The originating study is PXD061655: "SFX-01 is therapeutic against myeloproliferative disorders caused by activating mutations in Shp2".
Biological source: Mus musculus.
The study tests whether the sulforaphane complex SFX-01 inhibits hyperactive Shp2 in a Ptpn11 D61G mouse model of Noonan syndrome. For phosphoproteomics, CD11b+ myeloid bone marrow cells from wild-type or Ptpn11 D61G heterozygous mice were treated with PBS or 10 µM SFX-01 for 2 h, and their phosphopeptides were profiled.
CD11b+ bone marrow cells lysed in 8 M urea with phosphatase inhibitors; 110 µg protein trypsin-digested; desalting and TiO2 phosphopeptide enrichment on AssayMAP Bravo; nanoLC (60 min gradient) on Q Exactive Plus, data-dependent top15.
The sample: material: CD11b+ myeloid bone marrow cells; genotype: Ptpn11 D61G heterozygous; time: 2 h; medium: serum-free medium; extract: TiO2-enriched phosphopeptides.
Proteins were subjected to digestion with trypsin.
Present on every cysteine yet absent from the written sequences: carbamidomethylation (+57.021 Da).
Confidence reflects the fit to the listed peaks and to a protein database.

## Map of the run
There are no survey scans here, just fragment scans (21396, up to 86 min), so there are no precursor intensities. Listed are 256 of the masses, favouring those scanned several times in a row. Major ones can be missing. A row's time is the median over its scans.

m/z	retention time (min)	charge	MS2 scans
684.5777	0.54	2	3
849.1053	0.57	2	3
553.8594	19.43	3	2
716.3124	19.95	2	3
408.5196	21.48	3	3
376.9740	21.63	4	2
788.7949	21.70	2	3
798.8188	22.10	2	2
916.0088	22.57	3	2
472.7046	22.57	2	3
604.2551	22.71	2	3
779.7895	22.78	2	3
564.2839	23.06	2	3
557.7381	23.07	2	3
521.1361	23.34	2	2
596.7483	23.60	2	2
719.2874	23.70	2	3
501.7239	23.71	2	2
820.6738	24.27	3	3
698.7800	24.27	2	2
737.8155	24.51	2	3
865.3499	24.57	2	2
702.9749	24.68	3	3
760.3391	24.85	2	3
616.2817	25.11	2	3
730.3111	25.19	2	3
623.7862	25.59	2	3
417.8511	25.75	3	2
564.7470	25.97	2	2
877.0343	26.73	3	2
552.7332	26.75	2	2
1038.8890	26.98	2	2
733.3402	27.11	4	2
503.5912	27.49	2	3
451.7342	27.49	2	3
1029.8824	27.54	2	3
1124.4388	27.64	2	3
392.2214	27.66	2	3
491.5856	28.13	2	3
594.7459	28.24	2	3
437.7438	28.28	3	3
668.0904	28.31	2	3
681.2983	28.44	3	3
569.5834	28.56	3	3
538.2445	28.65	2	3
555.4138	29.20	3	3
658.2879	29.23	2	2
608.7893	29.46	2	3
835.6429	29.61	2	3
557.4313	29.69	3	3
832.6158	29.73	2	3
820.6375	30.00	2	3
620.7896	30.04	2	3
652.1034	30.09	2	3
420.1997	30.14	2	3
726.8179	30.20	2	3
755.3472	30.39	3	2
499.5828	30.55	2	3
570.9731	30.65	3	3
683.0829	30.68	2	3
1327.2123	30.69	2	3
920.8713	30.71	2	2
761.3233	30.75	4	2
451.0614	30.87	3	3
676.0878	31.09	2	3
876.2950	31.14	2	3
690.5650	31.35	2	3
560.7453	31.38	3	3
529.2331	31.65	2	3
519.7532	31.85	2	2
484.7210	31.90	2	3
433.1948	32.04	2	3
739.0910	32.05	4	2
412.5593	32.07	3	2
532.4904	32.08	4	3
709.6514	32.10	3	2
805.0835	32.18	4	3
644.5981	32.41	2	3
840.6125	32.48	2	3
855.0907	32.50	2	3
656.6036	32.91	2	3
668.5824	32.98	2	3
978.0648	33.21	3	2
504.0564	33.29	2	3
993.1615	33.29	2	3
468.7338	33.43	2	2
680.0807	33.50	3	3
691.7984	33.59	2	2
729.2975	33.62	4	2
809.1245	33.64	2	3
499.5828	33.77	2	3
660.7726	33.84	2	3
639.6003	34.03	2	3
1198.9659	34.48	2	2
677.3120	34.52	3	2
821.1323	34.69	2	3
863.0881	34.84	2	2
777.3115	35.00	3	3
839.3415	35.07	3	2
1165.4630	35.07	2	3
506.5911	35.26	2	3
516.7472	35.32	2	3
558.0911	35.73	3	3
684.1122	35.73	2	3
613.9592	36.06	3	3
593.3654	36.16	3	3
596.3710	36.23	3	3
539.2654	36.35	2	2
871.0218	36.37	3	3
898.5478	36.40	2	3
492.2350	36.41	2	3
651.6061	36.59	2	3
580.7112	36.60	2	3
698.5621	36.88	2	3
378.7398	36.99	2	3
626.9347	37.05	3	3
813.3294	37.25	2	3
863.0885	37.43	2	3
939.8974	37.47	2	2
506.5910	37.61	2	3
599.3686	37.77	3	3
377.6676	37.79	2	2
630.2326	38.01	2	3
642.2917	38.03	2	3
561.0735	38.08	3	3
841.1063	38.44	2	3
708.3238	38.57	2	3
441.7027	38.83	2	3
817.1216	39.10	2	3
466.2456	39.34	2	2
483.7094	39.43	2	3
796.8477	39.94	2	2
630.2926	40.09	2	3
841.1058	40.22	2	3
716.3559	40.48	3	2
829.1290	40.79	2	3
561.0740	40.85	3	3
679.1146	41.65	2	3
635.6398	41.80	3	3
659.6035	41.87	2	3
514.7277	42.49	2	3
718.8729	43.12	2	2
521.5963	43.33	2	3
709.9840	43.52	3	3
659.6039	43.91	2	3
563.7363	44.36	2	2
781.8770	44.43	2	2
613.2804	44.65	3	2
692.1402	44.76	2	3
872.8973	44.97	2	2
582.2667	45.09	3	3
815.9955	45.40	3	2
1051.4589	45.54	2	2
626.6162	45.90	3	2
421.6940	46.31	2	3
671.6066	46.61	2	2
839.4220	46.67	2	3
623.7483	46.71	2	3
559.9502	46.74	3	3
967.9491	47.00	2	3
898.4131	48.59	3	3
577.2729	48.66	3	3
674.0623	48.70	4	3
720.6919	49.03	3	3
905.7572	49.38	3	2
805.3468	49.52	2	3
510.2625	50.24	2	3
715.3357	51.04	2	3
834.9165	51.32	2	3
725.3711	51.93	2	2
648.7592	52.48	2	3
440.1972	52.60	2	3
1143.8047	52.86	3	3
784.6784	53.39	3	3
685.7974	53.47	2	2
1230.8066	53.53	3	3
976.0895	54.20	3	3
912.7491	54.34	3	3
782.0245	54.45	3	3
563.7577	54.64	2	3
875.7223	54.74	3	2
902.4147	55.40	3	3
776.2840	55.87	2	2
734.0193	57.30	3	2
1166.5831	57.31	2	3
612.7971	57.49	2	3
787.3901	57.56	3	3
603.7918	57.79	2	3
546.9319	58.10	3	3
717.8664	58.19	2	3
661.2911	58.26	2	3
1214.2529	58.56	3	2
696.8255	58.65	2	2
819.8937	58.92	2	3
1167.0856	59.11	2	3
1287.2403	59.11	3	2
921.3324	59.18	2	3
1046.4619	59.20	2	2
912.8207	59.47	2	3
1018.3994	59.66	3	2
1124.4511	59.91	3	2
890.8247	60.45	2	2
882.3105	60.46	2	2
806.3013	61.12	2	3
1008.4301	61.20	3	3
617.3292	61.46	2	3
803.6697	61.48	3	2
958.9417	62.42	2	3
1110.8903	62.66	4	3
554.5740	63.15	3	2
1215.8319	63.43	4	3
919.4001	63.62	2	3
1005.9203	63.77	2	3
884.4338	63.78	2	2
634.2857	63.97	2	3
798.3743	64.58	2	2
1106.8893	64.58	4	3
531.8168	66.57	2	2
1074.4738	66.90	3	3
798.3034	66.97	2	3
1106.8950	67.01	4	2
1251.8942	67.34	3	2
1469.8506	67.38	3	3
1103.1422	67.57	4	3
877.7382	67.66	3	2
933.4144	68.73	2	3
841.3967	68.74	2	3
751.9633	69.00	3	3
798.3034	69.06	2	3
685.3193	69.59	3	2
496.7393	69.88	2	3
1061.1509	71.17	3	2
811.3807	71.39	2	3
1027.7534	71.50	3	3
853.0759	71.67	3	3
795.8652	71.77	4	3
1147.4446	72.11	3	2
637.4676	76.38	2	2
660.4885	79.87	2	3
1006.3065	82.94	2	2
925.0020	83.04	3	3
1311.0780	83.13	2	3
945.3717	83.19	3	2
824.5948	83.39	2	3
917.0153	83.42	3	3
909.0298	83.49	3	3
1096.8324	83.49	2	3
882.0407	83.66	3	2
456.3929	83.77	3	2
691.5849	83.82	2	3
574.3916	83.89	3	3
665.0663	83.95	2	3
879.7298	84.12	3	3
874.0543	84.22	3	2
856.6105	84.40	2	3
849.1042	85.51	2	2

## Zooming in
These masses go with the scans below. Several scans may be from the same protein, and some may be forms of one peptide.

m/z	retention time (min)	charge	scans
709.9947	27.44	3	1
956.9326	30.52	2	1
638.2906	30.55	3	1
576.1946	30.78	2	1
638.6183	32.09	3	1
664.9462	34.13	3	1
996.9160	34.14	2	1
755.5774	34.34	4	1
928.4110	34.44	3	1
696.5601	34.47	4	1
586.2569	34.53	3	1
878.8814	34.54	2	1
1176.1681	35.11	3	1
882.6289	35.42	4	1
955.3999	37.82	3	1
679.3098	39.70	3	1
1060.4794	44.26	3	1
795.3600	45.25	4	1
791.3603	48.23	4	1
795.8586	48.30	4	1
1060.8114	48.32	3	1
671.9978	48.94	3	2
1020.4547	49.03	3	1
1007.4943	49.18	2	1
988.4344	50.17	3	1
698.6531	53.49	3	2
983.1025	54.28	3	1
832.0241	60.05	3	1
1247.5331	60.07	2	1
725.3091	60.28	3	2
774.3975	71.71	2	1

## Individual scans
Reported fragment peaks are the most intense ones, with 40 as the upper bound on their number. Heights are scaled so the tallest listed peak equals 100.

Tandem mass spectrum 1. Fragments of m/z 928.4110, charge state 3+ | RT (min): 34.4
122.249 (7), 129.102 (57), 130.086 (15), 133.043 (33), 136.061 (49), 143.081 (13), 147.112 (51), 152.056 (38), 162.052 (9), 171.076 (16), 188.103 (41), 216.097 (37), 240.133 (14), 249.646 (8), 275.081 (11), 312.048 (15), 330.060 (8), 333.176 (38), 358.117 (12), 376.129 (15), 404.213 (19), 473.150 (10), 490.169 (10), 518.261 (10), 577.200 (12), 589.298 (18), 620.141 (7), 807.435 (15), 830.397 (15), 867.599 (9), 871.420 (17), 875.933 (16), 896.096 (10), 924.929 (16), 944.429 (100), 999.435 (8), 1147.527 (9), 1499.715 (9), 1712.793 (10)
Rank 1: NTCNSTEKPEELVRT[Phospho]PEEANAGEK 90%
Source protein: CapZ-interacting protein (Rcsd1, Q3UZA1)
Annotation: 129.102: y1-H2O; 130.086: y1-NH3; 133.043: immonium C(cam); 147.112: y1; 188.103: a2; 216.097: b2; 275.081: CN internal; 333.176: y3; 358.117: b3-H2O; 376.129: b3; 404.213: y4; 490.169: b4; 577.200: b5; 589.298: y6; 875.933: y16-H3PO4^2; 944.429: y9; 1147.527: y20^2

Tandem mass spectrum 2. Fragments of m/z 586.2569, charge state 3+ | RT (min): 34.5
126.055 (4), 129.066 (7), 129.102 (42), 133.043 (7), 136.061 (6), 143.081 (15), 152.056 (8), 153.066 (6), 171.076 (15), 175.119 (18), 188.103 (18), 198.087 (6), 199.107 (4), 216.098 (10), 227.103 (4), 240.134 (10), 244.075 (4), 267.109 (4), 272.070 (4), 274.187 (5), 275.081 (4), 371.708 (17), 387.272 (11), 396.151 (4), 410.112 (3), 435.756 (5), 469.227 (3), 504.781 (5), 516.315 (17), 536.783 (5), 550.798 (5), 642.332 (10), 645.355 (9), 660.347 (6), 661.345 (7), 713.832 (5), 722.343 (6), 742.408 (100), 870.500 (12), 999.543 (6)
Rank 1: NTCNS[Phospho]TEKPEELVR 95%
Source protein: CapZ-interacting protein (Rcsd1, Q3UZA1)
Annotation: 133.043: immonium C(cam); 175.119: y1; 188.103: a2; 198.087: b2-H2O; 199.107: PE-CO internal; 216.098: b2; 227.103: PE internal; 274.187: y2; 275.081: CN internal; 371.708: y6^2; 387.272: y3; 435.756: y7^2; 469.227: PEEL internal; 516.315: y4; 550.798: y9^2; 642.332: y11-H3PO4^2; 645.355: y5; 722.343: y12-H3PO4^2; 742.408: y6; 870.500: y7; 999.543: y8

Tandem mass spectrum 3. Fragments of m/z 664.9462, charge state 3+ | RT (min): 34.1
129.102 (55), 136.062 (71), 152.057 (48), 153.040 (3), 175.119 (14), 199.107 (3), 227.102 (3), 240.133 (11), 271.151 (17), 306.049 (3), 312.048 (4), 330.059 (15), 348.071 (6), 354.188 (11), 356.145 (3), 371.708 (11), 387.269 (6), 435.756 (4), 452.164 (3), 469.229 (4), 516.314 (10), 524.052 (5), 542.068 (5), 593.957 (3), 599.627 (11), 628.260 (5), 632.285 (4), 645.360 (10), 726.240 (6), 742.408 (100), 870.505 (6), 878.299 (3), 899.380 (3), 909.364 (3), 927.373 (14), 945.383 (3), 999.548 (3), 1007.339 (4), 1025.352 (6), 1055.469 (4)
Relative to scan 2, the neutral mass is about 236.07 Da heavier. The peaks in common include scan 2's y3, y4, y5, y6, y6^2, y7, y7^2 and y8. Moved by the same mass: that scan's b2 to 452.164 (b3 here).
Rank 1: RNT[Phospho]CNS[Phospho]TEKPEELVR 65%; alternatively RNT[Phospho]CNST[Phospho]EKPEELVR 30%
The site of the modification is ambiguous.
Source protein: CapZ-interacting protein (Rcsd1, Q3UZA1)
Annotation for the leading candidate: 175.119: y1; 199.107: PE-CO internal; 227.102: PE internal; 271.151: b2; 354.188: b3-H3PO4; 356.145: PEE internal; 371.708: y6^2; 387.269: y3; 435.756: y7^2; 452.164: b3; 469.229: PEEL internal; 516.314: y4; 628.260: b5-H3PO4; 632.285: parent-H3PO4^3; 645.360: y5; 726.240: b5; 742.408: y6; 870.505: y7; 999.548: y8; 1025.352: b8-H3PO4

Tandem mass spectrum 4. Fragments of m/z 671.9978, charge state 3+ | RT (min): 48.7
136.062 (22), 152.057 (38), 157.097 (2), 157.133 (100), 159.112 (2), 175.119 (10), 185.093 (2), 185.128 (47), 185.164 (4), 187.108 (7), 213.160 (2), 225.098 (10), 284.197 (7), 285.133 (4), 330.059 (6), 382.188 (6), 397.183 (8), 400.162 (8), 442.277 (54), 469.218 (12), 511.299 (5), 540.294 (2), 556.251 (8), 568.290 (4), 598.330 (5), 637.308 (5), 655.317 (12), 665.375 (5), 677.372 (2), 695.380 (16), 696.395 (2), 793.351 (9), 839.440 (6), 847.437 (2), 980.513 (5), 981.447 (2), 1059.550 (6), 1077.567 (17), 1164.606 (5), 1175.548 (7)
Rank 1: AIVSPFHSPPSTPSS[Phospho]PGIR 95%; alternatively AIVSPFHSPPSTPS[Phospho]SPGIR 5%
The site of the modification is ambiguous.
Source protein: CapZ-interacting protein (Rcsd1, Q3UZA1)
Annotation for the leading candidate: 157.097: SP-CO internal; 157.133: a2; 159.112: VS-CO internal; 175.119: y1; 185.093: SP internal; 185.128: b2; 185.164: IV-CO internal; 187.108: VS internal; 213.160: IV internal; 225.098: HS internal; 284.197: b3; 285.133: FH internal; 382.188: PFH internal; 397.183: y7^2; 442.277: y4; 469.218: SPFH internal; 511.299: y5-H3PO4; 598.330: y6-H3PO4; 695.380: y7-H3PO4; 793.351: y7; 839.440: b8; 980.513: y10-H3PO4; 981.447: y9; 1077.567: y11-H3PO4; 1164.606: y12-H3PO4; 1175.548: y11

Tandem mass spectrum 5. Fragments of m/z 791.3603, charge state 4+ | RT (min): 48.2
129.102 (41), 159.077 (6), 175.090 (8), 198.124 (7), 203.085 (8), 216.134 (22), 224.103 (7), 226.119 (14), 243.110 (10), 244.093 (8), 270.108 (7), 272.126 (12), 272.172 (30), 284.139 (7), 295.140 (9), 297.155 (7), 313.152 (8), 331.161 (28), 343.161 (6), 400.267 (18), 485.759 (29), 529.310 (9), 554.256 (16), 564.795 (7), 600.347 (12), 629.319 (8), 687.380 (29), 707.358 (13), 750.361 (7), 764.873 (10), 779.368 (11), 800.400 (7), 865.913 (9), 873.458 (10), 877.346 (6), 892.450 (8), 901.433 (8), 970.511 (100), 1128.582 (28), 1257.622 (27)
Rank 1: SKDPGS[Phospho]PQLNQEAMADGVEGTPWSAEKPR 99%
Source protein: CapZ-interacting protein (Rcsd1, Q3UZA1)
Annotation: 159.077: GT internal; 175.090: AM-CO internal; 198.124: b2-H2O; 203.085: AM internal; 216.134: b2; 226.119: PQ internal; 243.110: NQ internal; 244.093: ADG internal; 270.108: DPG internal; 272.126: DGV internal; 272.172: y2; 284.139: PW internal; 313.152: b3-H2O; 331.161: b3; 343.161: ADGV internal; 400.267: y3; 485.759: y8^2; 529.310: y4; 554.256: b6-H3PO4; 564.795: y10^2; 600.347: y5; 629.319: y11^2; 687.380: y6; 707.358: y13^2; 764.873: y14^2; 779.368: b8-H3PO4; 800.400: y15^2; 865.913: y16^2; 873.458: y7; 877.346: b8; 892.450: b9-H3PO4; 901.433: y17^2; 970.511: y8; 1128.582: y10; 1257.622: y11

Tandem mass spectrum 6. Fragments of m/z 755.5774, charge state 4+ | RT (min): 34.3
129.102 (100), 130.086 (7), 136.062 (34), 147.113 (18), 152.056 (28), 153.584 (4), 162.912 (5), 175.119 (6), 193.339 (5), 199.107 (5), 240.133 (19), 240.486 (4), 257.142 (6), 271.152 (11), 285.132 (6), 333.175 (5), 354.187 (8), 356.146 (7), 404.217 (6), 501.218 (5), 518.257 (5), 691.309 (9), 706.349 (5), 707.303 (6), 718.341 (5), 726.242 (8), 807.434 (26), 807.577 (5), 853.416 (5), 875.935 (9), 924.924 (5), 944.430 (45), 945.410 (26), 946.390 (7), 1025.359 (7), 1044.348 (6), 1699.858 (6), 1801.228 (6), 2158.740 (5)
Relative to scan 1, this peptide measures about 236.07 Da heavier. Recurring here: scan 1's y1, y3, y4 and y9. Moved by the same mass: scan 1's b4 to 726.242 (b5 here).
Rank 1: RNT[Phospho]CNSTEKPEELVRT[Phospho]PEEANAGEK 60%; alternatively RNTCNS[Phospho]TEKPEELVRT[Phospho]PEEANAGEK 15%
The site of the modification is ambiguous.
Source protein: CapZ-interacting protein (Rcsd1, Q3UZA1), if the peptide is right
Annotation for the leading candidate: 129.102: y1-H2O; 130.086: y1-NH3; 147.113: y1; 271.152: b2; 333.175: y3; 354.187: b3-H3PO4; 356.146: PEE internal; 404.217: y4; 518.257: y5; 718.341: y7; 726.242: b5; 875.935: y16-H3PO4^2; 924.924: y16^2; 944.430: y9; 1025.359: b8-H2O

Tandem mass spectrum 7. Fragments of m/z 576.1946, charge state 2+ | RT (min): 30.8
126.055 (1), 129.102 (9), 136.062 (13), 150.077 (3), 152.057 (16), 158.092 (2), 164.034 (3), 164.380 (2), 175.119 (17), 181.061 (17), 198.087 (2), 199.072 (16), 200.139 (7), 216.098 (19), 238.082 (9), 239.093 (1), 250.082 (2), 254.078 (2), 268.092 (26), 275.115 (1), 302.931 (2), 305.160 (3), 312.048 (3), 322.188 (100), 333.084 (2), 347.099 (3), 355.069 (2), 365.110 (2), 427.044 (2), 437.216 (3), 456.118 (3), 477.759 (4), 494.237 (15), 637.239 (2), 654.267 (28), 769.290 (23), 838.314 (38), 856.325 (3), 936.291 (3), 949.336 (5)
Rank 1: SQS[Phospho]DCGDFR 99%
Source protein: CapZ-interacting protein (Rcsd1, Q3UZA1)
Annotation: 158.092: y1-NH3; 175.119: y1; 198.087: b2-H2O; 199.072: b2-NH3; 216.098: b2; 305.160: y2-NH3; 322.188: y2; 333.084: DCG internal; 437.216: y3; 494.237: y4; 637.239: y5-NH3; 654.267: y5; 769.290: y6; 838.314: y7-H3PO4; 936.291: y7

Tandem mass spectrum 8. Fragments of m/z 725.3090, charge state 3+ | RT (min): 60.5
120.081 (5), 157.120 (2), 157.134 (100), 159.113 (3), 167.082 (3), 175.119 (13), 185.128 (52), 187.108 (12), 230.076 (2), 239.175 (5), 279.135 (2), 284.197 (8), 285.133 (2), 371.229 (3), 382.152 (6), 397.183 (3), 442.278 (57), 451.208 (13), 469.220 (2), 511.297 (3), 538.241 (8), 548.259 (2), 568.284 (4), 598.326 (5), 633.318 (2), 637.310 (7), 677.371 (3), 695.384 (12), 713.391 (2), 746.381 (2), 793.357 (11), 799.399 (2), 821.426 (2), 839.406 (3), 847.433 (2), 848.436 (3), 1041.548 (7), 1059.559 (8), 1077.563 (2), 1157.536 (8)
Rank 1: AIVSPFHS[Phospho]PPST[Phospho]PSS[Phospho]PGIR 40%; alternatively AIVSPFHS[Phospho]PPS[Phospho]TPSS[Phospho]PGIR 25%; alternatively AIVS[Phospho]PFHS[Phospho]PPSTPSS[Phospho]PGIR 10%; alternatively AIVS[Phospho]PFHSPPST[Phospho]PSS[Phospho]PGIR 5%
The site of the modification is ambiguous.
Source protein: CapZ-interacting protein (Rcsd1, Q3UZA1)
Annotation for the leading candidate: 120.081: immonium F; 157.134: a2; 159.113: VS-CO internal; 175.119: y1; 185.128: b2; 187.108: VS internal; 284.197: b3; 285.133: FH internal; 371.229: b4; 397.183: y7^2; 442.278: y4; 469.220: SPFH internal; 511.297: y5-H3PO4; 548.259: b10-H2O^2; 598.326: y6-H3PO4; 695.384: y7-H3PO4; 793.357: y7; 821.426: b8-H3PO4; 1157.536: y11-H3PO4

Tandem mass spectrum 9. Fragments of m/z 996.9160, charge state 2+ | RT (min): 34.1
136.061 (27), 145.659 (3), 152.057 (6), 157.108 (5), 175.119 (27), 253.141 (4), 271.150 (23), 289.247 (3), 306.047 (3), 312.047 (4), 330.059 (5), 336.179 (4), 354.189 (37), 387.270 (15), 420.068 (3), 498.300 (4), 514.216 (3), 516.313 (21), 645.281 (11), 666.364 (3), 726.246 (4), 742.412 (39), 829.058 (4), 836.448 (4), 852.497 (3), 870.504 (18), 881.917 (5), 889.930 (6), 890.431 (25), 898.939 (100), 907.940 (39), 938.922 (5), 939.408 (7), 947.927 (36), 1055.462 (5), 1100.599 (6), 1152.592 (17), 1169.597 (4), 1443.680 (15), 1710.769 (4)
Against scan 2, the neutral mass is about 236.07 Da heavier. Recurring here: scan 2's y1, y3, y4, y6 and y7.
Rank 1: RNT[Phospho]CNS[Phospho]TEKPEELVR 95%
Source protein: CapZ-interacting protein (Rcsd1, Q3UZA1)
Annotation: 157.108: y1-H2O; 175.119: y1; 253.141: b2-H2O; 271.150: b2; 354.189: b3-H3PO4; 387.270: y3; 498.300: y4-H2O; 514.216: b4-H3PO4; 516.313: y4; 726.246: b5; 742.412: y6; 852.497: y7-H2O; 870.504: y7; 947.927: parent-H3PO4^2; 1100.599: y9; 1169.597: y10-H3PO4; 1443.680: y12-H3PO4

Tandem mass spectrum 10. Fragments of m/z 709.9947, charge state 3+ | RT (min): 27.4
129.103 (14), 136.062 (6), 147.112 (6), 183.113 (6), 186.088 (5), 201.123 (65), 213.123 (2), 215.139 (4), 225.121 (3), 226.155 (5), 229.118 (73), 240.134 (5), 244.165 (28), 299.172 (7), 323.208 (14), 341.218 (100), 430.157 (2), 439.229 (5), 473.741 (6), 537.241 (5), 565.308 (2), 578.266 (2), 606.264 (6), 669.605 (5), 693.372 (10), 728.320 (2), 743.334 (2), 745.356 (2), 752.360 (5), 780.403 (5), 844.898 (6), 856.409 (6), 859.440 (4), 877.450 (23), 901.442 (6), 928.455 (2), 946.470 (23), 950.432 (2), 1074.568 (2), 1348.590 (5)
Rank 1: VELGQNGEEKS[Phospho]PSGASHPPK 99%
Source protein: CapZ-interacting protein (Rcsd1, Q3UZA1)
Annotation: 129.103: y1-H2O; 147.112: y1; 186.088: GQ internal; 201.123: a2; 226.155: y2-H2O; 229.118: b2; 244.165: y2; 299.172: LGQ internal; 323.208: y3-H2O; 341.218: y3; 430.157: NGEE internal; 439.229: y9^2; 473.741: y10-H3PO4^2; 537.241: PSGASH internal; 565.308: y5; 578.266: y11-NH3^2; 693.372: y7; 752.360: y15-H3PO4^2; 780.403: y8; 844.898: y17-H3PO4^2; 859.440: y9-H2O; 877.450: y9; 901.442: y18-H3PO4^2; 946.470: y10-H3PO4; 950.432: y18^2; 1074.568: y11-H3PO4

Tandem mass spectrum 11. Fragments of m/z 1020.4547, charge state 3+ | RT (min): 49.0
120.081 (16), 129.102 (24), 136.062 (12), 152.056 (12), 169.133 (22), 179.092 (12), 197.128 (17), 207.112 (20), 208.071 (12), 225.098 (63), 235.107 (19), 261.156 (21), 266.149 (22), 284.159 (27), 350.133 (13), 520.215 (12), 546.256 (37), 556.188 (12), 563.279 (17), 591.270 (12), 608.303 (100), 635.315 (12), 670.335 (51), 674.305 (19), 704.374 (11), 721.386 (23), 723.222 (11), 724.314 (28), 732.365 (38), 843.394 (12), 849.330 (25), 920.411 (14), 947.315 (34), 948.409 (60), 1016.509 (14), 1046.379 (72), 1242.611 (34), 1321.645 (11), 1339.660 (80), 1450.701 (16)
Rank 1: SHPS[Phospho]EAEEVPVSFDQPPEGTHLPSYNK at M+1 90%
Source protein: CapZ-interacting protein (Rcsd1, Q3UZA1)
Annotation: 120.081: immonium F; 129.102: y1-H2O; 169.133: VP-CO internal; 197.128: VP internal; 207.112: SF-CO internal; 225.098: b2; 235.107: SF internal; 261.156: y2; 266.149: PVS-H2O internal; 284.159: PVS internal; 350.133: SFD internal; 520.215: b5-H3PO4; 546.256: PVSFD internal; 608.303: y5; 635.315: PEGTHL internal; 670.335: y12^2; 721.386: y6; 723.222: PS[Phospho]EAEE internal; 849.330: b8-H3PO4; 947.315: b8; 948.409: b9-H3PO4; 1016.509: y9; 1046.379: b9; 1242.611: y11; 1321.645: y12-H2O; 1339.660: y12; 1450.701: y13-NH3

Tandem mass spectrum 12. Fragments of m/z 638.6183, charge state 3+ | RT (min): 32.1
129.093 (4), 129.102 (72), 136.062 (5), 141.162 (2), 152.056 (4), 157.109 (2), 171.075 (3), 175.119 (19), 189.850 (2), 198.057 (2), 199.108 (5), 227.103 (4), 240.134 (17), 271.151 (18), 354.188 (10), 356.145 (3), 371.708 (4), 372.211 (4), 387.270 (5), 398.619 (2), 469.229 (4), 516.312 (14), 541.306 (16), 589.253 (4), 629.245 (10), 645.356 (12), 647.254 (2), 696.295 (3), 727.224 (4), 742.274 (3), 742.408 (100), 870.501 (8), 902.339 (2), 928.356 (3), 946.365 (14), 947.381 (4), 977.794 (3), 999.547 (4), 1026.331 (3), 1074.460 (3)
Relative to scan 9, this peptide measures about 78.98 Da lighter. Shared peaks include scan 9's b2, y1, y3, y4, y6 and y7.
Rank 1: RNT[Phospho]CN[Deamidated]STEKPEELVR 90%
Source protein: CapZ-interacting protein (Rcsd1, Q3UZA1)
Annotation: 157.109: y1-H2O; 175.119: y1; 199.108: PE-CO internal; 227.103: PE internal; 271.151: b2; 354.188: b3-H3PO4; 356.145: PEE internal; 371.708: y6^2; 387.270: y3; 469.229: PEEL internal; 516.312: y4; 629.245: b5-H3PO4; 645.356: y5; 727.224: b5; 742.408: y6; 870.501: y7; 946.365: b8-H3PO4; 999.547: y8; 1026.331: b8-H2O; 1074.460: b9-H3PO4

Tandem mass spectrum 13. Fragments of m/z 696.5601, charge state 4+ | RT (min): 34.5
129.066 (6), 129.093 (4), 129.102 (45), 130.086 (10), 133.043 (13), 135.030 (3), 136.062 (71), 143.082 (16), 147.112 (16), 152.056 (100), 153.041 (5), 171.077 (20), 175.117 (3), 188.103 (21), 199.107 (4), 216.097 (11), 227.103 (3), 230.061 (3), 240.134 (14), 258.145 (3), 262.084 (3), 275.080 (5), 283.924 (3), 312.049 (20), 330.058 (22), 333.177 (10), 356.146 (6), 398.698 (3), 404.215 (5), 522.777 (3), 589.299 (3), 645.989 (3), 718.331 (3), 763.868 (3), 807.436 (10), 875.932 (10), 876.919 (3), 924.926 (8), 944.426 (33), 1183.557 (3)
Same neutral mass as scan 1, in a different charge state and at about the same time. Recurring here: that scan's b2, y1, y3, y4, y6 and y9.
Rank 1: NTCNSTEKPEELVRT[Phospho]PEEANAGEK 90%
Source protein: CapZ-interacting protein (Rcsd1, Q3UZA1)
Annotation: 129.102: y1-H2O; 130.086: y1-NH3; 133.043: immonium C(cam); 147.112: y1; 188.103: a2; 216.097: b2; 258.145: y2-H2O; 333.177: y3; 356.146: PEE internal; 404.215: y4; 589.299: y6; 718.331: y7; 875.932: y16-H3PO4^2; 924.926: y16^2; 944.426: y9; 1183.557: y11-H3PO4

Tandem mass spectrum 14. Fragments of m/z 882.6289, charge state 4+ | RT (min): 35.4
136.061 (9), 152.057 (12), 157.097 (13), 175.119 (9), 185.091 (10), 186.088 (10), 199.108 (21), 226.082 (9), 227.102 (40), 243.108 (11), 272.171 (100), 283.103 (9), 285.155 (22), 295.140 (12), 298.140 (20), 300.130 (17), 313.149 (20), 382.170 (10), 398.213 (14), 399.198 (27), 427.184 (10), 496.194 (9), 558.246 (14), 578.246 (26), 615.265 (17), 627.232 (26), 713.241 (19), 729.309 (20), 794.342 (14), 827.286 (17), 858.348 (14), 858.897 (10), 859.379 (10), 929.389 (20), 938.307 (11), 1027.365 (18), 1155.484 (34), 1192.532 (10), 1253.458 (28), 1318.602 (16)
Rank 1: VGQNPDTASQGHPEVQAPSQTGSPEAENGCGS[Phospho]PR at M+1 90%
Source protein: CapZ-interacting protein (Rcsd1, Q3UZA1)
Annotation: 157.097: b2; 175.119: y1; 185.091: PS internal; 186.088: GQ internal; 199.108: PE-CO internal; 227.102: PE internal; 243.108: QN internal; 272.171: y2; 285.155: b3; 295.140: PSQ-H2O internal; 298.140: PEA internal; 300.130: GQN internal; 313.149: PSQ internal; 382.170: b4-NH3; 398.213: y4-H3PO4; 399.198: b4; 427.184: PEAE internal; 496.194: y4; 558.246: y5-H3PO4; 578.246: y11-H3PO4^2; 615.265: y6-H3PO4; 627.232: y11^2; 713.241: y6; 729.309: y7-H3PO4; 827.286: y7; 858.348: y8-H3PO4; 858.897: b17^2; 929.389: y9-H3PO4; 1027.365: y9; 1155.484: y11-H3PO4; 1192.532: b12; 1253.458: y11

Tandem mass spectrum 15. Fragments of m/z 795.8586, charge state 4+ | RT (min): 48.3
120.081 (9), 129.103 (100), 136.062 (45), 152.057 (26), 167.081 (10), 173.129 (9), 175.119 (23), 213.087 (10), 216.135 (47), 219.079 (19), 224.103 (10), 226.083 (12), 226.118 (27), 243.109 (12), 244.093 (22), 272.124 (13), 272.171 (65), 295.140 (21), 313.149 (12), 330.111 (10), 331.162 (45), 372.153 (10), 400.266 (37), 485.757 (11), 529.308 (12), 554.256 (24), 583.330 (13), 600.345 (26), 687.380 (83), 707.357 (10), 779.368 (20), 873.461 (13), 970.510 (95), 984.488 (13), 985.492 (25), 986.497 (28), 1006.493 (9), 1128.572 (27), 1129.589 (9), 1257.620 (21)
Rank 1: SKDPGS[Phospho]PQLNQEAM[Oxidation]ADGVEGTPWSAEKPR at M+2 95%
Source protein: CapZ-interacting protein (Rcsd1, Q3UZA1)
Annotation: 175.119: y1; 213.087: DP internal; 216.135: b2; 219.079: AM[Oxidation] internal; 226.118: PQ internal; 243.109: NQ internal; 244.093: ADG internal; 272.124: DGV internal; 272.171: y2; 313.149: b3-H2O; 331.162: b3; 372.153: NQE internal; 400.266: y3; 485.757: y8^2; 529.308: y4; 554.256: b6-H3PO4; 600.345: y5; 687.380: y6; 707.357: y13^2; 779.368: b8-H3PO4; 873.461: y7; 970.510: y8; 1006.493: b10-H3PO4; 1128.572: y10; 1257.620: y11

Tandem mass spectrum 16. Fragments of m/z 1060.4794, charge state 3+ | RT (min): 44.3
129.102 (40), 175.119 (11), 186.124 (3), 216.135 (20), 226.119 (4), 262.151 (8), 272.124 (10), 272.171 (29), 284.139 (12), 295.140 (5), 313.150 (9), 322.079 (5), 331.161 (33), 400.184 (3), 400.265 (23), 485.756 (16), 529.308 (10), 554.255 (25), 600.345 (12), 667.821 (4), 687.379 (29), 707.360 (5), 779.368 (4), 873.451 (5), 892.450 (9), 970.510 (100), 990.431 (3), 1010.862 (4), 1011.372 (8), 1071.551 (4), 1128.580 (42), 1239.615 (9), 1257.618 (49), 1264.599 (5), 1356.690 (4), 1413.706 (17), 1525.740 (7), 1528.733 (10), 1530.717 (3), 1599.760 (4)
Rank 1: SKDPGS[Phospho]PQLNQEAM[Oxidation]ADGVEGTPWSAEKPR at M+1 99%
Source protein: CapZ-interacting protein (Rcsd1, Q3UZA1)
Annotation: 175.119: y1; 216.135: b2; 226.119: PQ internal; 272.124: DGV internal; 272.171: y2; 284.139: PW internal; 313.150: b3-H2O; 322.079: PGS[Phospho] internal; 331.161: b3; 400.265: y3; 485.756: y8^2; 529.308: y4; 554.255: b6-H3PO4; 600.345: y5; 667.821: b13-H3PO4^2; 687.379: y6; 707.360: y13^2; 779.368: b8-H3PO4; 873.451: y7; 892.450: b9-H3PO4; 970.510: y8; 990.431: b9; 1071.551: y9; 1128.580: y10; 1239.615: y11-H2O; 1257.618: y11; 1356.690: y12; 1413.706: y13; 1528.733: y14; 1599.760: y15

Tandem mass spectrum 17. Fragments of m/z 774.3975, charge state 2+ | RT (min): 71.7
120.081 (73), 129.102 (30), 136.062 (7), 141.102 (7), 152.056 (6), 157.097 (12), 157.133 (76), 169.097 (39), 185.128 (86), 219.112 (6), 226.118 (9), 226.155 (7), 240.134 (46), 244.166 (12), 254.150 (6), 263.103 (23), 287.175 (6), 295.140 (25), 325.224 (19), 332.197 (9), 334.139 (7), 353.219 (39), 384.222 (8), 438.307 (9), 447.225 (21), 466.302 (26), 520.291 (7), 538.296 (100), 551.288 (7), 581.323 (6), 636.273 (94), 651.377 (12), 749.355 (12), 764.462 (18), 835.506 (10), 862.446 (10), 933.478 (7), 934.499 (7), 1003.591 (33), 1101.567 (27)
Rank 1: LAFDPAALLPGAS[Phospho]PK 99%
Source protein: CapZ-interacting protein (Rcsd1, Q3UZA1)
Annotation: 120.081: immonium F; 129.102: y1-H2O; 141.102: PA-CO internal; 157.133: a2; 169.097: PA internal; 185.128: b2; 219.112: AF internal; 226.118: PGA internal; 226.155: y2-H2O; 240.134: PAA internal; 244.166: y2; 263.103: FD internal; 332.197: b3; 334.139: AFD internal; 353.219: PAAL internal; 384.222: y4-H3PO4; 447.225: b4; 466.302: PAALL internal; 538.296: y6-H3PO4; 551.288: y11^2; 636.273: y6; 651.377: y7-H3PO4; 749.355: y7; 764.462: y8-H3PO4; 835.506: y9-H3PO4; 862.446: y8; 933.478: y9; 1003.591: y11-H3PO4; 1101.567: y11

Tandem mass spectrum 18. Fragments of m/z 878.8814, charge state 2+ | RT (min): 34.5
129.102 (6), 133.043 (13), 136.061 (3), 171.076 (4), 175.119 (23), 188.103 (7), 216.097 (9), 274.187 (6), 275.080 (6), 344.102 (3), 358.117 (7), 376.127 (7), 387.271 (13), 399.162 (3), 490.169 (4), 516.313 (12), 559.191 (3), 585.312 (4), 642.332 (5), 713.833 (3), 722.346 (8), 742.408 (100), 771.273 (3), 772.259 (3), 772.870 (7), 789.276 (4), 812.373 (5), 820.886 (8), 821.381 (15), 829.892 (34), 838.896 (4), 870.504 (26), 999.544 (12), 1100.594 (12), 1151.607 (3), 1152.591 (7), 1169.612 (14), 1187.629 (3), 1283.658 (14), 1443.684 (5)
Same neutral mass as scan 2, at another charge and at about the same time. Shared peaks include scan 2's b2, y1, y2, y3, y4, y6, y7 and y8.
Rank 1: NTCNS[Phospho]TEKPEELVR 99%
Source protein: CapZ-interacting protein (Rcsd1, Q3UZA1)
Annotation: 133.043: immonium C(cam); 175.119: y1; 188.103: a2; 216.097: b2; 274.187: y2; 275.080: CN internal; 358.117: b3-H2O; 376.127: b3; 387.271: y3; 490.169: b4; 516.313: y4; 559.191: b5-H3PO4; 585.312: y10-H3PO4^2; 642.332: y11-H3PO4^2; 722.346: y12-H3PO4^2; 742.408: y6; 772.870: y13-H3PO4^2; 789.276: b7-H3PO4; 829.892: parent-H3PO4^2; 870.504: y7; 999.544: y8; 1100.594: y9; 1169.612: y10-H3PO4; 1283.658: y11-H3PO4; 1443.684: y12-H3PO4

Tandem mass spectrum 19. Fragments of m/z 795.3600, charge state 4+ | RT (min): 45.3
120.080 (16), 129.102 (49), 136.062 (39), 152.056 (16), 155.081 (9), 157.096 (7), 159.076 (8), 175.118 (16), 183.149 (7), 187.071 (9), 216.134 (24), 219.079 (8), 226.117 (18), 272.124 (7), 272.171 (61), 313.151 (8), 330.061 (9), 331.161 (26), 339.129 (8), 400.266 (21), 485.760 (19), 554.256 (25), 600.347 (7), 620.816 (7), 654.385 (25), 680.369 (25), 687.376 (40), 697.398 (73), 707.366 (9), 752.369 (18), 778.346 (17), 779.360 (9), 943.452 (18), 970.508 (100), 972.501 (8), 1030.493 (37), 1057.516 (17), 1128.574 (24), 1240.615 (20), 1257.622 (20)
Compared with scan 5, this peptide measures about 16.00 Da heavier. Recurring here: that scan's y2, y3, y5, y6, y8, y8^2, y10 and y11.
Rank 1: SKDPGS[Phospho]PQLNQEAM[Oxidation]ADGVEGTPWSAEKPR 90%
Source protein: CapZ-interacting protein (Rcsd1, Q3UZA1)
Annotation: 129.102: GV-CO internal; 155.081: PG internal; 157.096: GV internal; 159.076: GT internal; 175.118: y1; 187.071: AD internal; 216.134: b2; 219.079: AM[Oxidation] internal; 226.117: PQ internal; 272.124: DGV internal; 272.171: y2; 313.151: b3-H2O; 331.161: b3; 400.266: y3; 485.760: y8^2; 554.256: b6-H3PO4; 600.347: y5; 687.376: y6; 779.360: b8-H3PO4; 970.508: y8; 1128.574: y10; 1257.622: y11

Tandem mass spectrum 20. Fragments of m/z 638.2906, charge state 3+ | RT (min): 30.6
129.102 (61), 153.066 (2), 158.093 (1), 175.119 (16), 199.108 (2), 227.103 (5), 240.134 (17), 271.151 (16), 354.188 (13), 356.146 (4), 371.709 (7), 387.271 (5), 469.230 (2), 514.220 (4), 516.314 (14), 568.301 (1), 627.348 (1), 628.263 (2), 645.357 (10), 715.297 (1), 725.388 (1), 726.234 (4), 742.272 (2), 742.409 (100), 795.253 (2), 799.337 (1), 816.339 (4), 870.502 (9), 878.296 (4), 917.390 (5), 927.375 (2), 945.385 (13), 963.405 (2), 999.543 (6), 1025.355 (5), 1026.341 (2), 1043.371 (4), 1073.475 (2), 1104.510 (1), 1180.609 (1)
Relative to scan 9, this peptide measures about 79.97 Da lighter. The peaks in common include that scan's b2, b5, y1, y3, y4, y6 and y7.
Rank 1: RNT[Phospho]CNSTEKPEELVR 99%
Source protein: CapZ-interacting protein (Rcsd1, Q3UZA1)
Annotation: 158.093: y1-NH3; 175.119: y1; 199.108: PE-CO internal; 227.103: PE internal; 271.151: b2; 354.188: b3-H3PO4; 356.146: PEE internal; 371.709: y6^2; 387.271: y3; 469.230: PEEL internal; 514.220: b4-H3PO4; 516.314: y4; 568.301: PEELV internal; 627.348: y5-H2O; 628.263: b5-H3PO4; 645.357: y5; 715.297: b6-H3PO4; 725.388: y6-NH3; 726.234: b5; 742.409: y6; 795.253: b6-H2O; 816.339: b7-H3PO4; 870.502: y7; 945.385: b8-H3PO4; 999.543: y8; 1025.355: b8-H2O; 1026.341: b8-NH3; 1073.475: b9-H3PO4

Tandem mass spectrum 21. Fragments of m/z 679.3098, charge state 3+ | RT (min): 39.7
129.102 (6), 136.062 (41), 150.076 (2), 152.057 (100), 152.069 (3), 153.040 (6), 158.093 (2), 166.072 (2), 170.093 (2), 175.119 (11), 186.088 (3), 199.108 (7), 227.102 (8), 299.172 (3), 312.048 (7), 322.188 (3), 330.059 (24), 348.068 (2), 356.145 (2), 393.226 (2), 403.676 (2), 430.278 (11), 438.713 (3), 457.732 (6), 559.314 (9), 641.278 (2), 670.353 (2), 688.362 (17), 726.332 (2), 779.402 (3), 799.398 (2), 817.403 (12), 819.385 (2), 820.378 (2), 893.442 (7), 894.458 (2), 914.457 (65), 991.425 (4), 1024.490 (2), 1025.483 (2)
Rank 1: LGQKS[Phospho]PDANMPEEEGVVR 99%
Source protein: CapZ-interacting protein (Rcsd1, Q3UZA1)
Annotation: 158.093: y1-NH3; 175.119: y1; 186.088: GQ internal; 199.108: PE-CO internal; 227.102: PE internal; 299.172: b3; 356.145: PEE internal; 403.676: b7^2; 430.278: y4; 457.732: y8^2; 559.314: y5; 641.278: PEEEGV internal; 670.353: y6-H2O; 688.362: y6; 779.402: b8-H3PO4; 799.398: y7-H2O; 817.403: y7; 893.442: b9-H3PO4; 914.457: y8; 991.425: b9; 1024.490: b10-H3PO4

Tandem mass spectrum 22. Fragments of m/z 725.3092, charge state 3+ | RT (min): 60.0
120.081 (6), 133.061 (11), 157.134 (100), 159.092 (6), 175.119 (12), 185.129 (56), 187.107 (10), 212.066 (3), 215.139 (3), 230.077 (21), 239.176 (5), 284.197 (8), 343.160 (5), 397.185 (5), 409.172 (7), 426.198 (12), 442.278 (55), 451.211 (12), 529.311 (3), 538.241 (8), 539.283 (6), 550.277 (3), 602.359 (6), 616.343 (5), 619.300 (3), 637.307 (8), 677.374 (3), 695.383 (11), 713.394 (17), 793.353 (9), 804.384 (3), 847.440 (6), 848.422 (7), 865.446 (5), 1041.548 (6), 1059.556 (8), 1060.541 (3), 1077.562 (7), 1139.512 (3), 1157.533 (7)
Relative to scan 4, the neutral mass is about 159.93 Da heavier. Shared peaks include scan 4's b2, b3, y1 and y4.
Rank 1: AIVS[Phospho]PFHS[Phospho]PPST[Phospho]PSSPGIR 60%; alternatively AIVS[Phospho]PFHS[Phospho]PPS[Phospho]TPSSPGIR 25%
The site of the modification is ambiguous.
Source protein: CapZ-interacting protein (Rcsd1, Q3UZA1)
Annotation for the leading candidate: 120.081: immonium F; 157.134: a2; 175.119: y1; 185.129: b2; 284.197: b3; 426.198: PSSPG internal; 442.278: y4; 529.311: y5; 539.283: PSSPGI internal; 616.343: y6; 695.383: y7-H2O; 713.394: y7; 1077.562: y11-H3PO4; 1157.533: y11-H2O

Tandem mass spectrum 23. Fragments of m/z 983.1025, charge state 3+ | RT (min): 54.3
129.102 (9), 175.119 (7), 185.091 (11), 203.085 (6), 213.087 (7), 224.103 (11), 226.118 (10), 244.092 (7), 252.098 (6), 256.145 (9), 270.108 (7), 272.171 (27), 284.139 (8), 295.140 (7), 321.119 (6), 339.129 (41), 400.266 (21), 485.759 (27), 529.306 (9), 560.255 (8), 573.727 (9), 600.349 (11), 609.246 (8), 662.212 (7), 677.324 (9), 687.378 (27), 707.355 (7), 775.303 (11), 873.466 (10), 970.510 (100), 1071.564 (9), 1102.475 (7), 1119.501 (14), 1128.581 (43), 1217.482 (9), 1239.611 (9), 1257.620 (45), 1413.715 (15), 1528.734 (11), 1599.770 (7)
Compared with scan 5, this peptide measures about 215.13 Da lighter. Recurring here: scan 5's y5, y6, y7, y8, y8^2, y10, y11 and y13^2. Shifted by that mass: scan 5's b8 to 662.212 (b6 here).
Rank 1: DPGS[Phospho]PQLNQEAMADGVEGTPWSAEKPR 98%
Source protein: CapZ-interacting protein (Rcsd1, Q3UZA1)
Annotation: 175.119: y1; 185.091: a2; 203.085: AM internal; 213.087: b2; 226.118: PQ internal; 244.092: ADG internal; 252.098: b3-H2O; 256.145: PW-CO internal; 270.108: b3; 272.171: y2; 284.139: PW internal; 339.129: b4-H3PO4; 400.266: y3; 485.759: y8^2; 529.306: y4; 600.349: y5; 662.212: b6; 677.324: b7-H3PO4; 687.378: y6; 707.355: y13^2; 775.303: b7; 873.466: y7; 970.510: y8; 1071.564: y9; 1119.501: b11-H3PO4; 1128.581: y10; 1217.482: b11; 1239.611: y11-H2O; 1257.620: y11; 1413.715: y13; 1528.734: y14; 1599.770: y15

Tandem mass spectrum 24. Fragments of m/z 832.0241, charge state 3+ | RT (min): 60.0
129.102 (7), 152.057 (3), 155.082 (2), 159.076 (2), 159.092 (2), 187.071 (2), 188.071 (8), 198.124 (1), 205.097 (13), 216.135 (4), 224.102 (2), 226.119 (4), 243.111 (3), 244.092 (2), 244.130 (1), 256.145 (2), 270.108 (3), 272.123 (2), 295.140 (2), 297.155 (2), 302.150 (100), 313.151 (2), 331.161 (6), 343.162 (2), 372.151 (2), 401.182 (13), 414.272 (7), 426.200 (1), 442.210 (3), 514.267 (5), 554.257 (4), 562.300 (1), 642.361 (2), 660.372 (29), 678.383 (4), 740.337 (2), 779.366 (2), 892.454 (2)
Relative to scan 5, the neutral mass is about 668.36 Da lighter. Recurring here: that scan's b2 and b3. Moved by the same mass: that scan's y7 to 205.097 (y1 here), y8 to 302.150 (y2 here).
Rank 1: SKDPGS[Phospho]PQLNQEAMADGVEGTPW 85%
Source protein: CapZ-interacting protein (Rcsd1, Q3UZA1)
Annotation: 155.082: PG internal; 159.076: GT internal; 159.092: immonium W; 187.071: AD internal; 198.124: b2-H2O; 205.097: y1; 216.135: b2; 226.119: PQ internal; 243.111: NQ internal; 244.092: ADG internal; 244.130: KD internal; 270.108: DPG internal; 272.123: DGV internal; 302.150: y2; 313.151: b3-H2O; 331.161: b3; 343.162: ADGV internal; 372.151: NQE internal; 442.210: y4-H2O; 554.257: b6-H3PO4; 779.366: b8-H3PO4; 892.454: b9-H3PO4

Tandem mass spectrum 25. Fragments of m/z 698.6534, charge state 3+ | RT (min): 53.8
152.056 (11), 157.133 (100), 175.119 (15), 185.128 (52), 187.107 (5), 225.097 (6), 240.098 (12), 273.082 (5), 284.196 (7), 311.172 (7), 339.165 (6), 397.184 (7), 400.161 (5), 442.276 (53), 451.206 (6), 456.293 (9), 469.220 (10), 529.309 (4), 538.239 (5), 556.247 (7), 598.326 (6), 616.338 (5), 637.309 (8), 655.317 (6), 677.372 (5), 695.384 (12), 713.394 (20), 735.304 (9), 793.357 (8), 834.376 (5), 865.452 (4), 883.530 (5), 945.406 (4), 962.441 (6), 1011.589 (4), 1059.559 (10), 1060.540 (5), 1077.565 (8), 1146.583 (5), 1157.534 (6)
Rank 1: AIVSPFHS[Phospho]PPST[Phospho]PSSPGIR 25%; alternatively AIVSPFHS[Phospho]PPS[Phospho]TPSSPGIR 15%; alternatively AIVS[Phospho]PFHSPPST[Phospho]PSSPGIR 15%; alternatively AIVSPFHS[Phospho]PPSTPS[Phospho]SPGIR 10%
The site of the modification is ambiguous.
Source protein: CapZ-interacting protein (Rcsd1, Q3UZA1), if the peptide is right
Annotation for the leading candidate: 157.133: a2; 175.119: y1; 185.128: b2; 187.107: VS internal; 284.196: b3; 442.276: y4; 469.220: SPFH internal; 529.309: y5; 598.326: y6-H2O; 616.338: y6; 695.384: y7-H2O; 713.394: y7; 1077.565: y11-H3PO4; 1157.534: y11-H2O

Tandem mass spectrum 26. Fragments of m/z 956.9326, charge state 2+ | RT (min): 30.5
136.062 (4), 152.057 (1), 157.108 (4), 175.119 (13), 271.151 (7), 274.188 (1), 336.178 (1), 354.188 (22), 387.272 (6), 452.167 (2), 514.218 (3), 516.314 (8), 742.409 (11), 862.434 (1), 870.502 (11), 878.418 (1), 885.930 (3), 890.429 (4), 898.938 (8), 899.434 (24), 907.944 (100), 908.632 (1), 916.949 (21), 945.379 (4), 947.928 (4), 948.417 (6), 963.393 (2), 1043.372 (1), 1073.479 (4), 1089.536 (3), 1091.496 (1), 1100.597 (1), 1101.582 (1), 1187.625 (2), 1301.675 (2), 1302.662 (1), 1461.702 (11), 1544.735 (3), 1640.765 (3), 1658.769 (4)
The same neutral mass as scan 20, in a different charge state and at about the same time. Shared peaks include scan 20's b2, y1, y3, y4, y6 and y7.
Rank 1: RNT[Phospho]CNSTEKPEELVR 99%
Source protein: CapZ-interacting protein (Rcsd1, Q3UZA1)
Annotation: 157.108: y1-H2O; 175.119: y1; 271.151: b2; 274.188: y2; 354.188: b3-H3PO4; 387.272: y3; 452.167: b3; 514.218: b4-H3PO4; 516.314: y4; 742.409: y6; 870.502: y7; 907.944: parent-H3PO4^2; 945.379: b8-H3PO4; 947.928: parent-H2O^2; 948.417: parent-NH3^2; 1043.372: b8; 1073.479: b9-H3PO4; 1100.597: y9; 1187.625: y10; 1301.675: y11; 1461.702: y12; 1544.735: y13-H3PO4; 1640.765: b14-H3PO4; 1658.769: y14-H3PO4

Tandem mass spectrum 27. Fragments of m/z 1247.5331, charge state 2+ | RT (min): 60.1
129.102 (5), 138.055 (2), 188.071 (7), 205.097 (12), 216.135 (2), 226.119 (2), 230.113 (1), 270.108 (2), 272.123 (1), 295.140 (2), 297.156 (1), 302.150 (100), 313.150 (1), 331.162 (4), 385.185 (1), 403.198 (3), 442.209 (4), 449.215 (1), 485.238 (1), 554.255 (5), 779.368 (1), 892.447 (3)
Same neutral mass as scan 24, at another charge and at about the same time. Recurring here: that scan's b2, b3, y1 and y2.
Rank 1: SKDPGS[Phospho]PQLNQEAMADGVEGTPW 90%
Source protein: CapZ-interacting protein (Rcsd1, Q3UZA1)
Annotation: 205.097: y1; 216.135: b2; 226.119: PQ internal; 270.108: DPG internal; 272.123: DGV internal; 302.150: y2; 313.150: b3-H2O; 331.162: b3; 385.185: y3-H2O; 403.198: y3; 442.209: y4-H2O; 485.238: b5; 554.255: b6-H3PO4; 779.368: b8-H3PO4; 892.447: b9-H3PO4

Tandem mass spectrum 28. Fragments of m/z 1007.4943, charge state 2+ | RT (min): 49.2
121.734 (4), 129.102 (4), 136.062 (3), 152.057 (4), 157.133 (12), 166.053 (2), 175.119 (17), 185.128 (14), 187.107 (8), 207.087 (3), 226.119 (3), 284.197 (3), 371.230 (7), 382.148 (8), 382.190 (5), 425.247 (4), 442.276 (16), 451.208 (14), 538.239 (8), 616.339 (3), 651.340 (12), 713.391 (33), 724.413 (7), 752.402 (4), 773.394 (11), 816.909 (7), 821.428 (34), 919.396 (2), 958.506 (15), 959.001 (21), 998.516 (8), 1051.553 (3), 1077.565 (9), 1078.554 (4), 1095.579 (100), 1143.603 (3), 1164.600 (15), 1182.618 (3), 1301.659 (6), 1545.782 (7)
Same neutral mass as scan 4, in a different charge state. A modification may sit on another residue here, which would move the fragments between the two sites. Recurring here: scan 4's b2, b3, y1 and y4.
Rank 1: AIVSPFHS[Phospho]PPSTPSSPGIR 99%
Source protein: CapZ-interacting protein (Rcsd1, Q3UZA1)
Annotation: 157.133: a2; 175.119: y1; 185.128: b2; 187.107: VS internal; 284.197: b3; 371.230: b4; 425.247: y4-NH3; 442.276: y4; 616.339: y6; 651.340: y13-H3PO4^2; 713.391: y7; 724.413: a7; 752.402: b7; 773.394: y15-H3PO4^2; 816.909: y16-H3PO4^2; 821.428: b8-H3PO4; 919.396: b8; 958.506: parent-H3PO4^2; 959.001: parent-H3PO4^2 13C; 998.516: y10; 1077.565: y11-H2O; 1078.554: y11-NH3; 1095.579: y11; 1164.600: y12-H3PO4; 1301.659: y13-H3PO4; 1545.782: y15-H3PO4

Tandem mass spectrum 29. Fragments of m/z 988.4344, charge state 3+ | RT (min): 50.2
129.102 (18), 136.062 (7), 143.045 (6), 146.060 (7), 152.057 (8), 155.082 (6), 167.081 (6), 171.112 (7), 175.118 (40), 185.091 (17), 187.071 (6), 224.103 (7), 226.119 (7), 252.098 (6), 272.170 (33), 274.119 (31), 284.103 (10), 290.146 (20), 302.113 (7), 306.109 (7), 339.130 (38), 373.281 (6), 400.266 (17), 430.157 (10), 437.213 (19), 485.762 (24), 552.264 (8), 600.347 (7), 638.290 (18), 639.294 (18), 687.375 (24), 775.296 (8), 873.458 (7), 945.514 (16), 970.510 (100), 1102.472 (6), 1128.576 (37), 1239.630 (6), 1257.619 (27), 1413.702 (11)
Against scan 23, the neutral mass is about 16.00 Da heavier. Shared peaks include that scan's y5, y6, y7, y8, y8^2, y10, y11 and y13.
Rank 1: DPGS[Phospho]PQLNQEAM[Oxidation]ADGVEGTPWSAEKPR 90%
Source protein: CapZ-interacting protein (Rcsd1, Q3UZA1)
Annotation: 155.082: PG internal; 175.118: y1; 185.091: a2; 187.071: AD internal; 226.119: PQ internal; 252.098: b3-H2O; 272.170: y2; 274.119: WS internal; 339.130: b4-H3PO4; 400.266: y3; 485.762: y8^2; 600.347: y5; 687.375: y6; 775.296: b7; 873.458: y7; 970.510: y8; 1128.576: y10; 1239.630: y11-H2O; 1257.619: y11; 1413.702: y13

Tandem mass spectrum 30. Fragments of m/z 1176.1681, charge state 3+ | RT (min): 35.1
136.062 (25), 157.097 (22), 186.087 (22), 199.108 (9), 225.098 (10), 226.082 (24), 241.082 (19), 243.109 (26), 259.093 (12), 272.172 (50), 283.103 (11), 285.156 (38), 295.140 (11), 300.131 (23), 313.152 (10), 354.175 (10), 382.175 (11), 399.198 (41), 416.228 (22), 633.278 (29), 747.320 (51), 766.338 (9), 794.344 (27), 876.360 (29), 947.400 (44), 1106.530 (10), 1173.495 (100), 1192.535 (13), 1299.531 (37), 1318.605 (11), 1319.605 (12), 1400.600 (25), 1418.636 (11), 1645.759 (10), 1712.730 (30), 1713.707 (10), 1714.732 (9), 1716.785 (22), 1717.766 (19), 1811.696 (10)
Rank 1: VGQNPDTASQGHPEVQAPSQTGS[Phospho]PEAENGCGSPR 90%
Source protein: CapZ-interacting protein (Rcsd1, Q3UZA1)
Annotation: 157.097: b2; 186.087: GQ internal; 243.109: QN internal; 272.172: y2; 285.156: b3; 295.140: PSQ-H2O internal; 300.131: GQN internal; 313.152: PSQ internal; 382.175: b4-NH3; 399.198: b4; 416.228: y4; 633.278: y6; 747.320: y7; 766.338: b8-NH3; 876.360: y8; 947.400: y9; 1173.495: y11; 1192.535: b12; 1299.531: y13-H3PO4; 1418.636: b14; 1645.759: b16; 1712.730: y17-H3PO4; 1716.785: b17

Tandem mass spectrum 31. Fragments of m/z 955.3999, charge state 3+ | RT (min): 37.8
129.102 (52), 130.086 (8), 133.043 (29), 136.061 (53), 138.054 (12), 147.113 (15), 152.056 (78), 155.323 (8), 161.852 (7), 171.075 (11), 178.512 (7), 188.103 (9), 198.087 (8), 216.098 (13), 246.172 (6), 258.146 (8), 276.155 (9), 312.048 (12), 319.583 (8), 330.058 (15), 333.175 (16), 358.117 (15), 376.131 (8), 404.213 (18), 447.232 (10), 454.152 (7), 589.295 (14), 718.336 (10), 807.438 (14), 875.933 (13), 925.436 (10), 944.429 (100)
Rank 1: NTCNS[Phospho]TEKPEELVRT[Phospho]PEEANAGEK at M+1 55%; alternatively NTCNST[Phospho]EKPEELVRT[Phospho]PEEANAGEK at M+1 35%
The site of the modification is ambiguous.
Source protein: CapZ-interacting protein (Rcsd1, Q3UZA1)
Annotation for the leading candidate: 129.102: y1-H2O; 130.086: y1-NH3; 133.043: immonium C(cam); 147.113: y1; 188.103: a2; 198.087: b2-H2O; 216.098: b2; 258.146: y2-H2O; 276.155: y2; 333.175: y3; 358.117: b3-H2O; 376.131: b3; 404.213: y4; 589.295: y6; 718.336: y7; 875.933: y16-H3PO4^2; 944.429: y9

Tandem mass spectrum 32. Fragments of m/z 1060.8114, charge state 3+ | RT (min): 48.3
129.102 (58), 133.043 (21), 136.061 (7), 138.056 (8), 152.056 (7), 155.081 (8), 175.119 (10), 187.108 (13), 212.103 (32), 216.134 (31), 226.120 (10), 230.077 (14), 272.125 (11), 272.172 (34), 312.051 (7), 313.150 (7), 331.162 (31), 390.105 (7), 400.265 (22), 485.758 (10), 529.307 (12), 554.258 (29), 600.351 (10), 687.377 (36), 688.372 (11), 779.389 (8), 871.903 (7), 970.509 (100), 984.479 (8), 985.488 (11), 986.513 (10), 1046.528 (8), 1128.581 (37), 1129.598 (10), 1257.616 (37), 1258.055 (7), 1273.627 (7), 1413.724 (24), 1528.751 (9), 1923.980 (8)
Rank 1: SKDPGS[Phospho]PQLNQEAM[Oxidation]ADGVEGTPWSAEKPR at M+2 98%
Source protein: CapZ-interacting protein (Rcsd1, Q3UZA1)
Annotation: 155.081: PG internal; 175.119: y1; 216.134: b2; 226.120: PQ internal; 272.125: DGV internal; 272.172: y2; 313.150: b3-H2O; 331.162: b3; 400.265: y3; 485.758: y8^2; 529.307: y4; 554.258: b6-H3PO4; 600.351: y5; 687.377: y6; 970.509: y8; 1128.581: y10; 1257.616: y11; 1413.724: y13; 1528.751: y14

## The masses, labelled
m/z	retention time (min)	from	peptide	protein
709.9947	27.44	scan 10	VELGQNGEEKS[Phospho]PSGASHPPK	Rcsd1
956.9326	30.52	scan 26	RNT[Phospho]CNSTEKPEELVR	Rcsd1
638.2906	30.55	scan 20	RNT[Phospho]CNSTEKPEELVR	Rcsd1
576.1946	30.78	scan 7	SQS[Phospho]DCGDFR	Rcsd1
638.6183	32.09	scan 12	RNT[Phospho]CN[Deamidated]STEKPEELVR	Rcsd1
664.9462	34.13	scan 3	RNT[Phospho]CNS[Phospho]TEKPEELVR (site uncertain)	Rcsd1
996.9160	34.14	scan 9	RNT[Phospho]CNS[Phospho]TEKPEELVR	Rcsd1
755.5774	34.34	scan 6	RNT[Phospho]CNSTEKPEELVRT[Phospho]PEEANAGEK (uncertain)	Rcsd1, if the peptide is right
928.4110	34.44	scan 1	NTCNSTEKPEELVRT[Phospho]PEEANAGEK	Rcsd1
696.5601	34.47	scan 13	NTCNSTEKPEELVRT[Phospho]PEEANAGEK	Rcsd1
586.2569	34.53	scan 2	NTCNS[Phospho]TEKPEELVR	Rcsd1
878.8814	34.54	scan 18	NTCNS[Phospho]TEKPEELVR	Rcsd1
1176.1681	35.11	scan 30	VGQNPDTASQGHPEVQAPSQTGS[Phospho]PEAENGCGSPR	Rcsd1
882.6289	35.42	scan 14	VGQNPDTASQGHPEVQAPSQTGSPEAENGCGS[Phospho]PR at M+1	Rcsd1
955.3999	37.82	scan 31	NTCNS[Phospho]TEKPEELVRT[Phospho]PEEANAGEK at M+1 (site uncertain)	Rcsd1
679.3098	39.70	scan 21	LGQKS[Phospho]PDANMPEEEGVVR	Rcsd1
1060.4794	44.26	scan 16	SKDPGS[Phospho]PQLNQEAM[Oxidation]ADGVEGTPWSAEKPR at M+1	Rcsd1
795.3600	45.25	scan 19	SKDPGS[Phospho]PQLNQEAM[Oxidation]ADGVEGTPWSAEKPR	Rcsd1
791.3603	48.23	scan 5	SKDPGS[Phospho]PQLNQEAMADGVEGTPWSAEKPR	Rcsd1
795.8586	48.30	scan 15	SKDPGS[Phospho]PQLNQEAM[Oxidation]ADGVEGTPWSAEKPR at M+2	Rcsd1
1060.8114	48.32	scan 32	SKDPGS[Phospho]PQLNQEAM[Oxidation]ADGVEGTPWSAEKPR at M+2	Rcsd1
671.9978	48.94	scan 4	AIVSPFHSPPSTPSS[Phospho]PGIR (site uncertain)	Rcsd1
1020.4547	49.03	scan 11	SHPS[Phospho]EAEEVPVSFDQPPEGTHLPSYNK at M+1	Rcsd1
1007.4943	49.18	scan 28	AIVSPFHS[Phospho]PPSTPSSPGIR	Rcsd1
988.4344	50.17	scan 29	DPGS[Phospho]PQLNQEAM[Oxidation]ADGVEGTPWSAEKPR	Rcsd1
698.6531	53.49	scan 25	AIVSPFHS[Phospho]PPST[Phospho]PSSPGIR (only a guess)	Rcsd1, if the peptide is right
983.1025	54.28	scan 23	DPGS[Phospho]PQLNQEAMADGVEGTPWSAEKPR	Rcsd1
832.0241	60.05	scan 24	SKDPGS[Phospho]PQLNQEAMADGVEGTPW	Rcsd1
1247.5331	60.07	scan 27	SKDPGS[Phospho]PQLNQEAMADGVEGTPW	Rcsd1
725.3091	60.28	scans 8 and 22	AIVS[Phospho]PFHS[Phospho]PPST[Phospho]PSSPGIR (site uncertain)	Rcsd1
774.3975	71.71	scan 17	LAFDPAALLPGAS[Phospho]PK	Rcsd1

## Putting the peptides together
- Scans 1, 2, 3, 4, 5, 7, 8, 9, 10, 11, 12, 13, 14, 15, 16, 17, 18, 19, 20, 21, 22, 23, 24, 26, 27, 28, 29, 30, 31 and 32: 13 peptides of CapZ-interacting protein (Rcsd1, Q3UZA1). These scans cover residues 58-77, 93-107, 113-158, 177-185, 211-239, 241-299 and 329-346 of its 412 residues. Scans 6 and 25 may belong here too.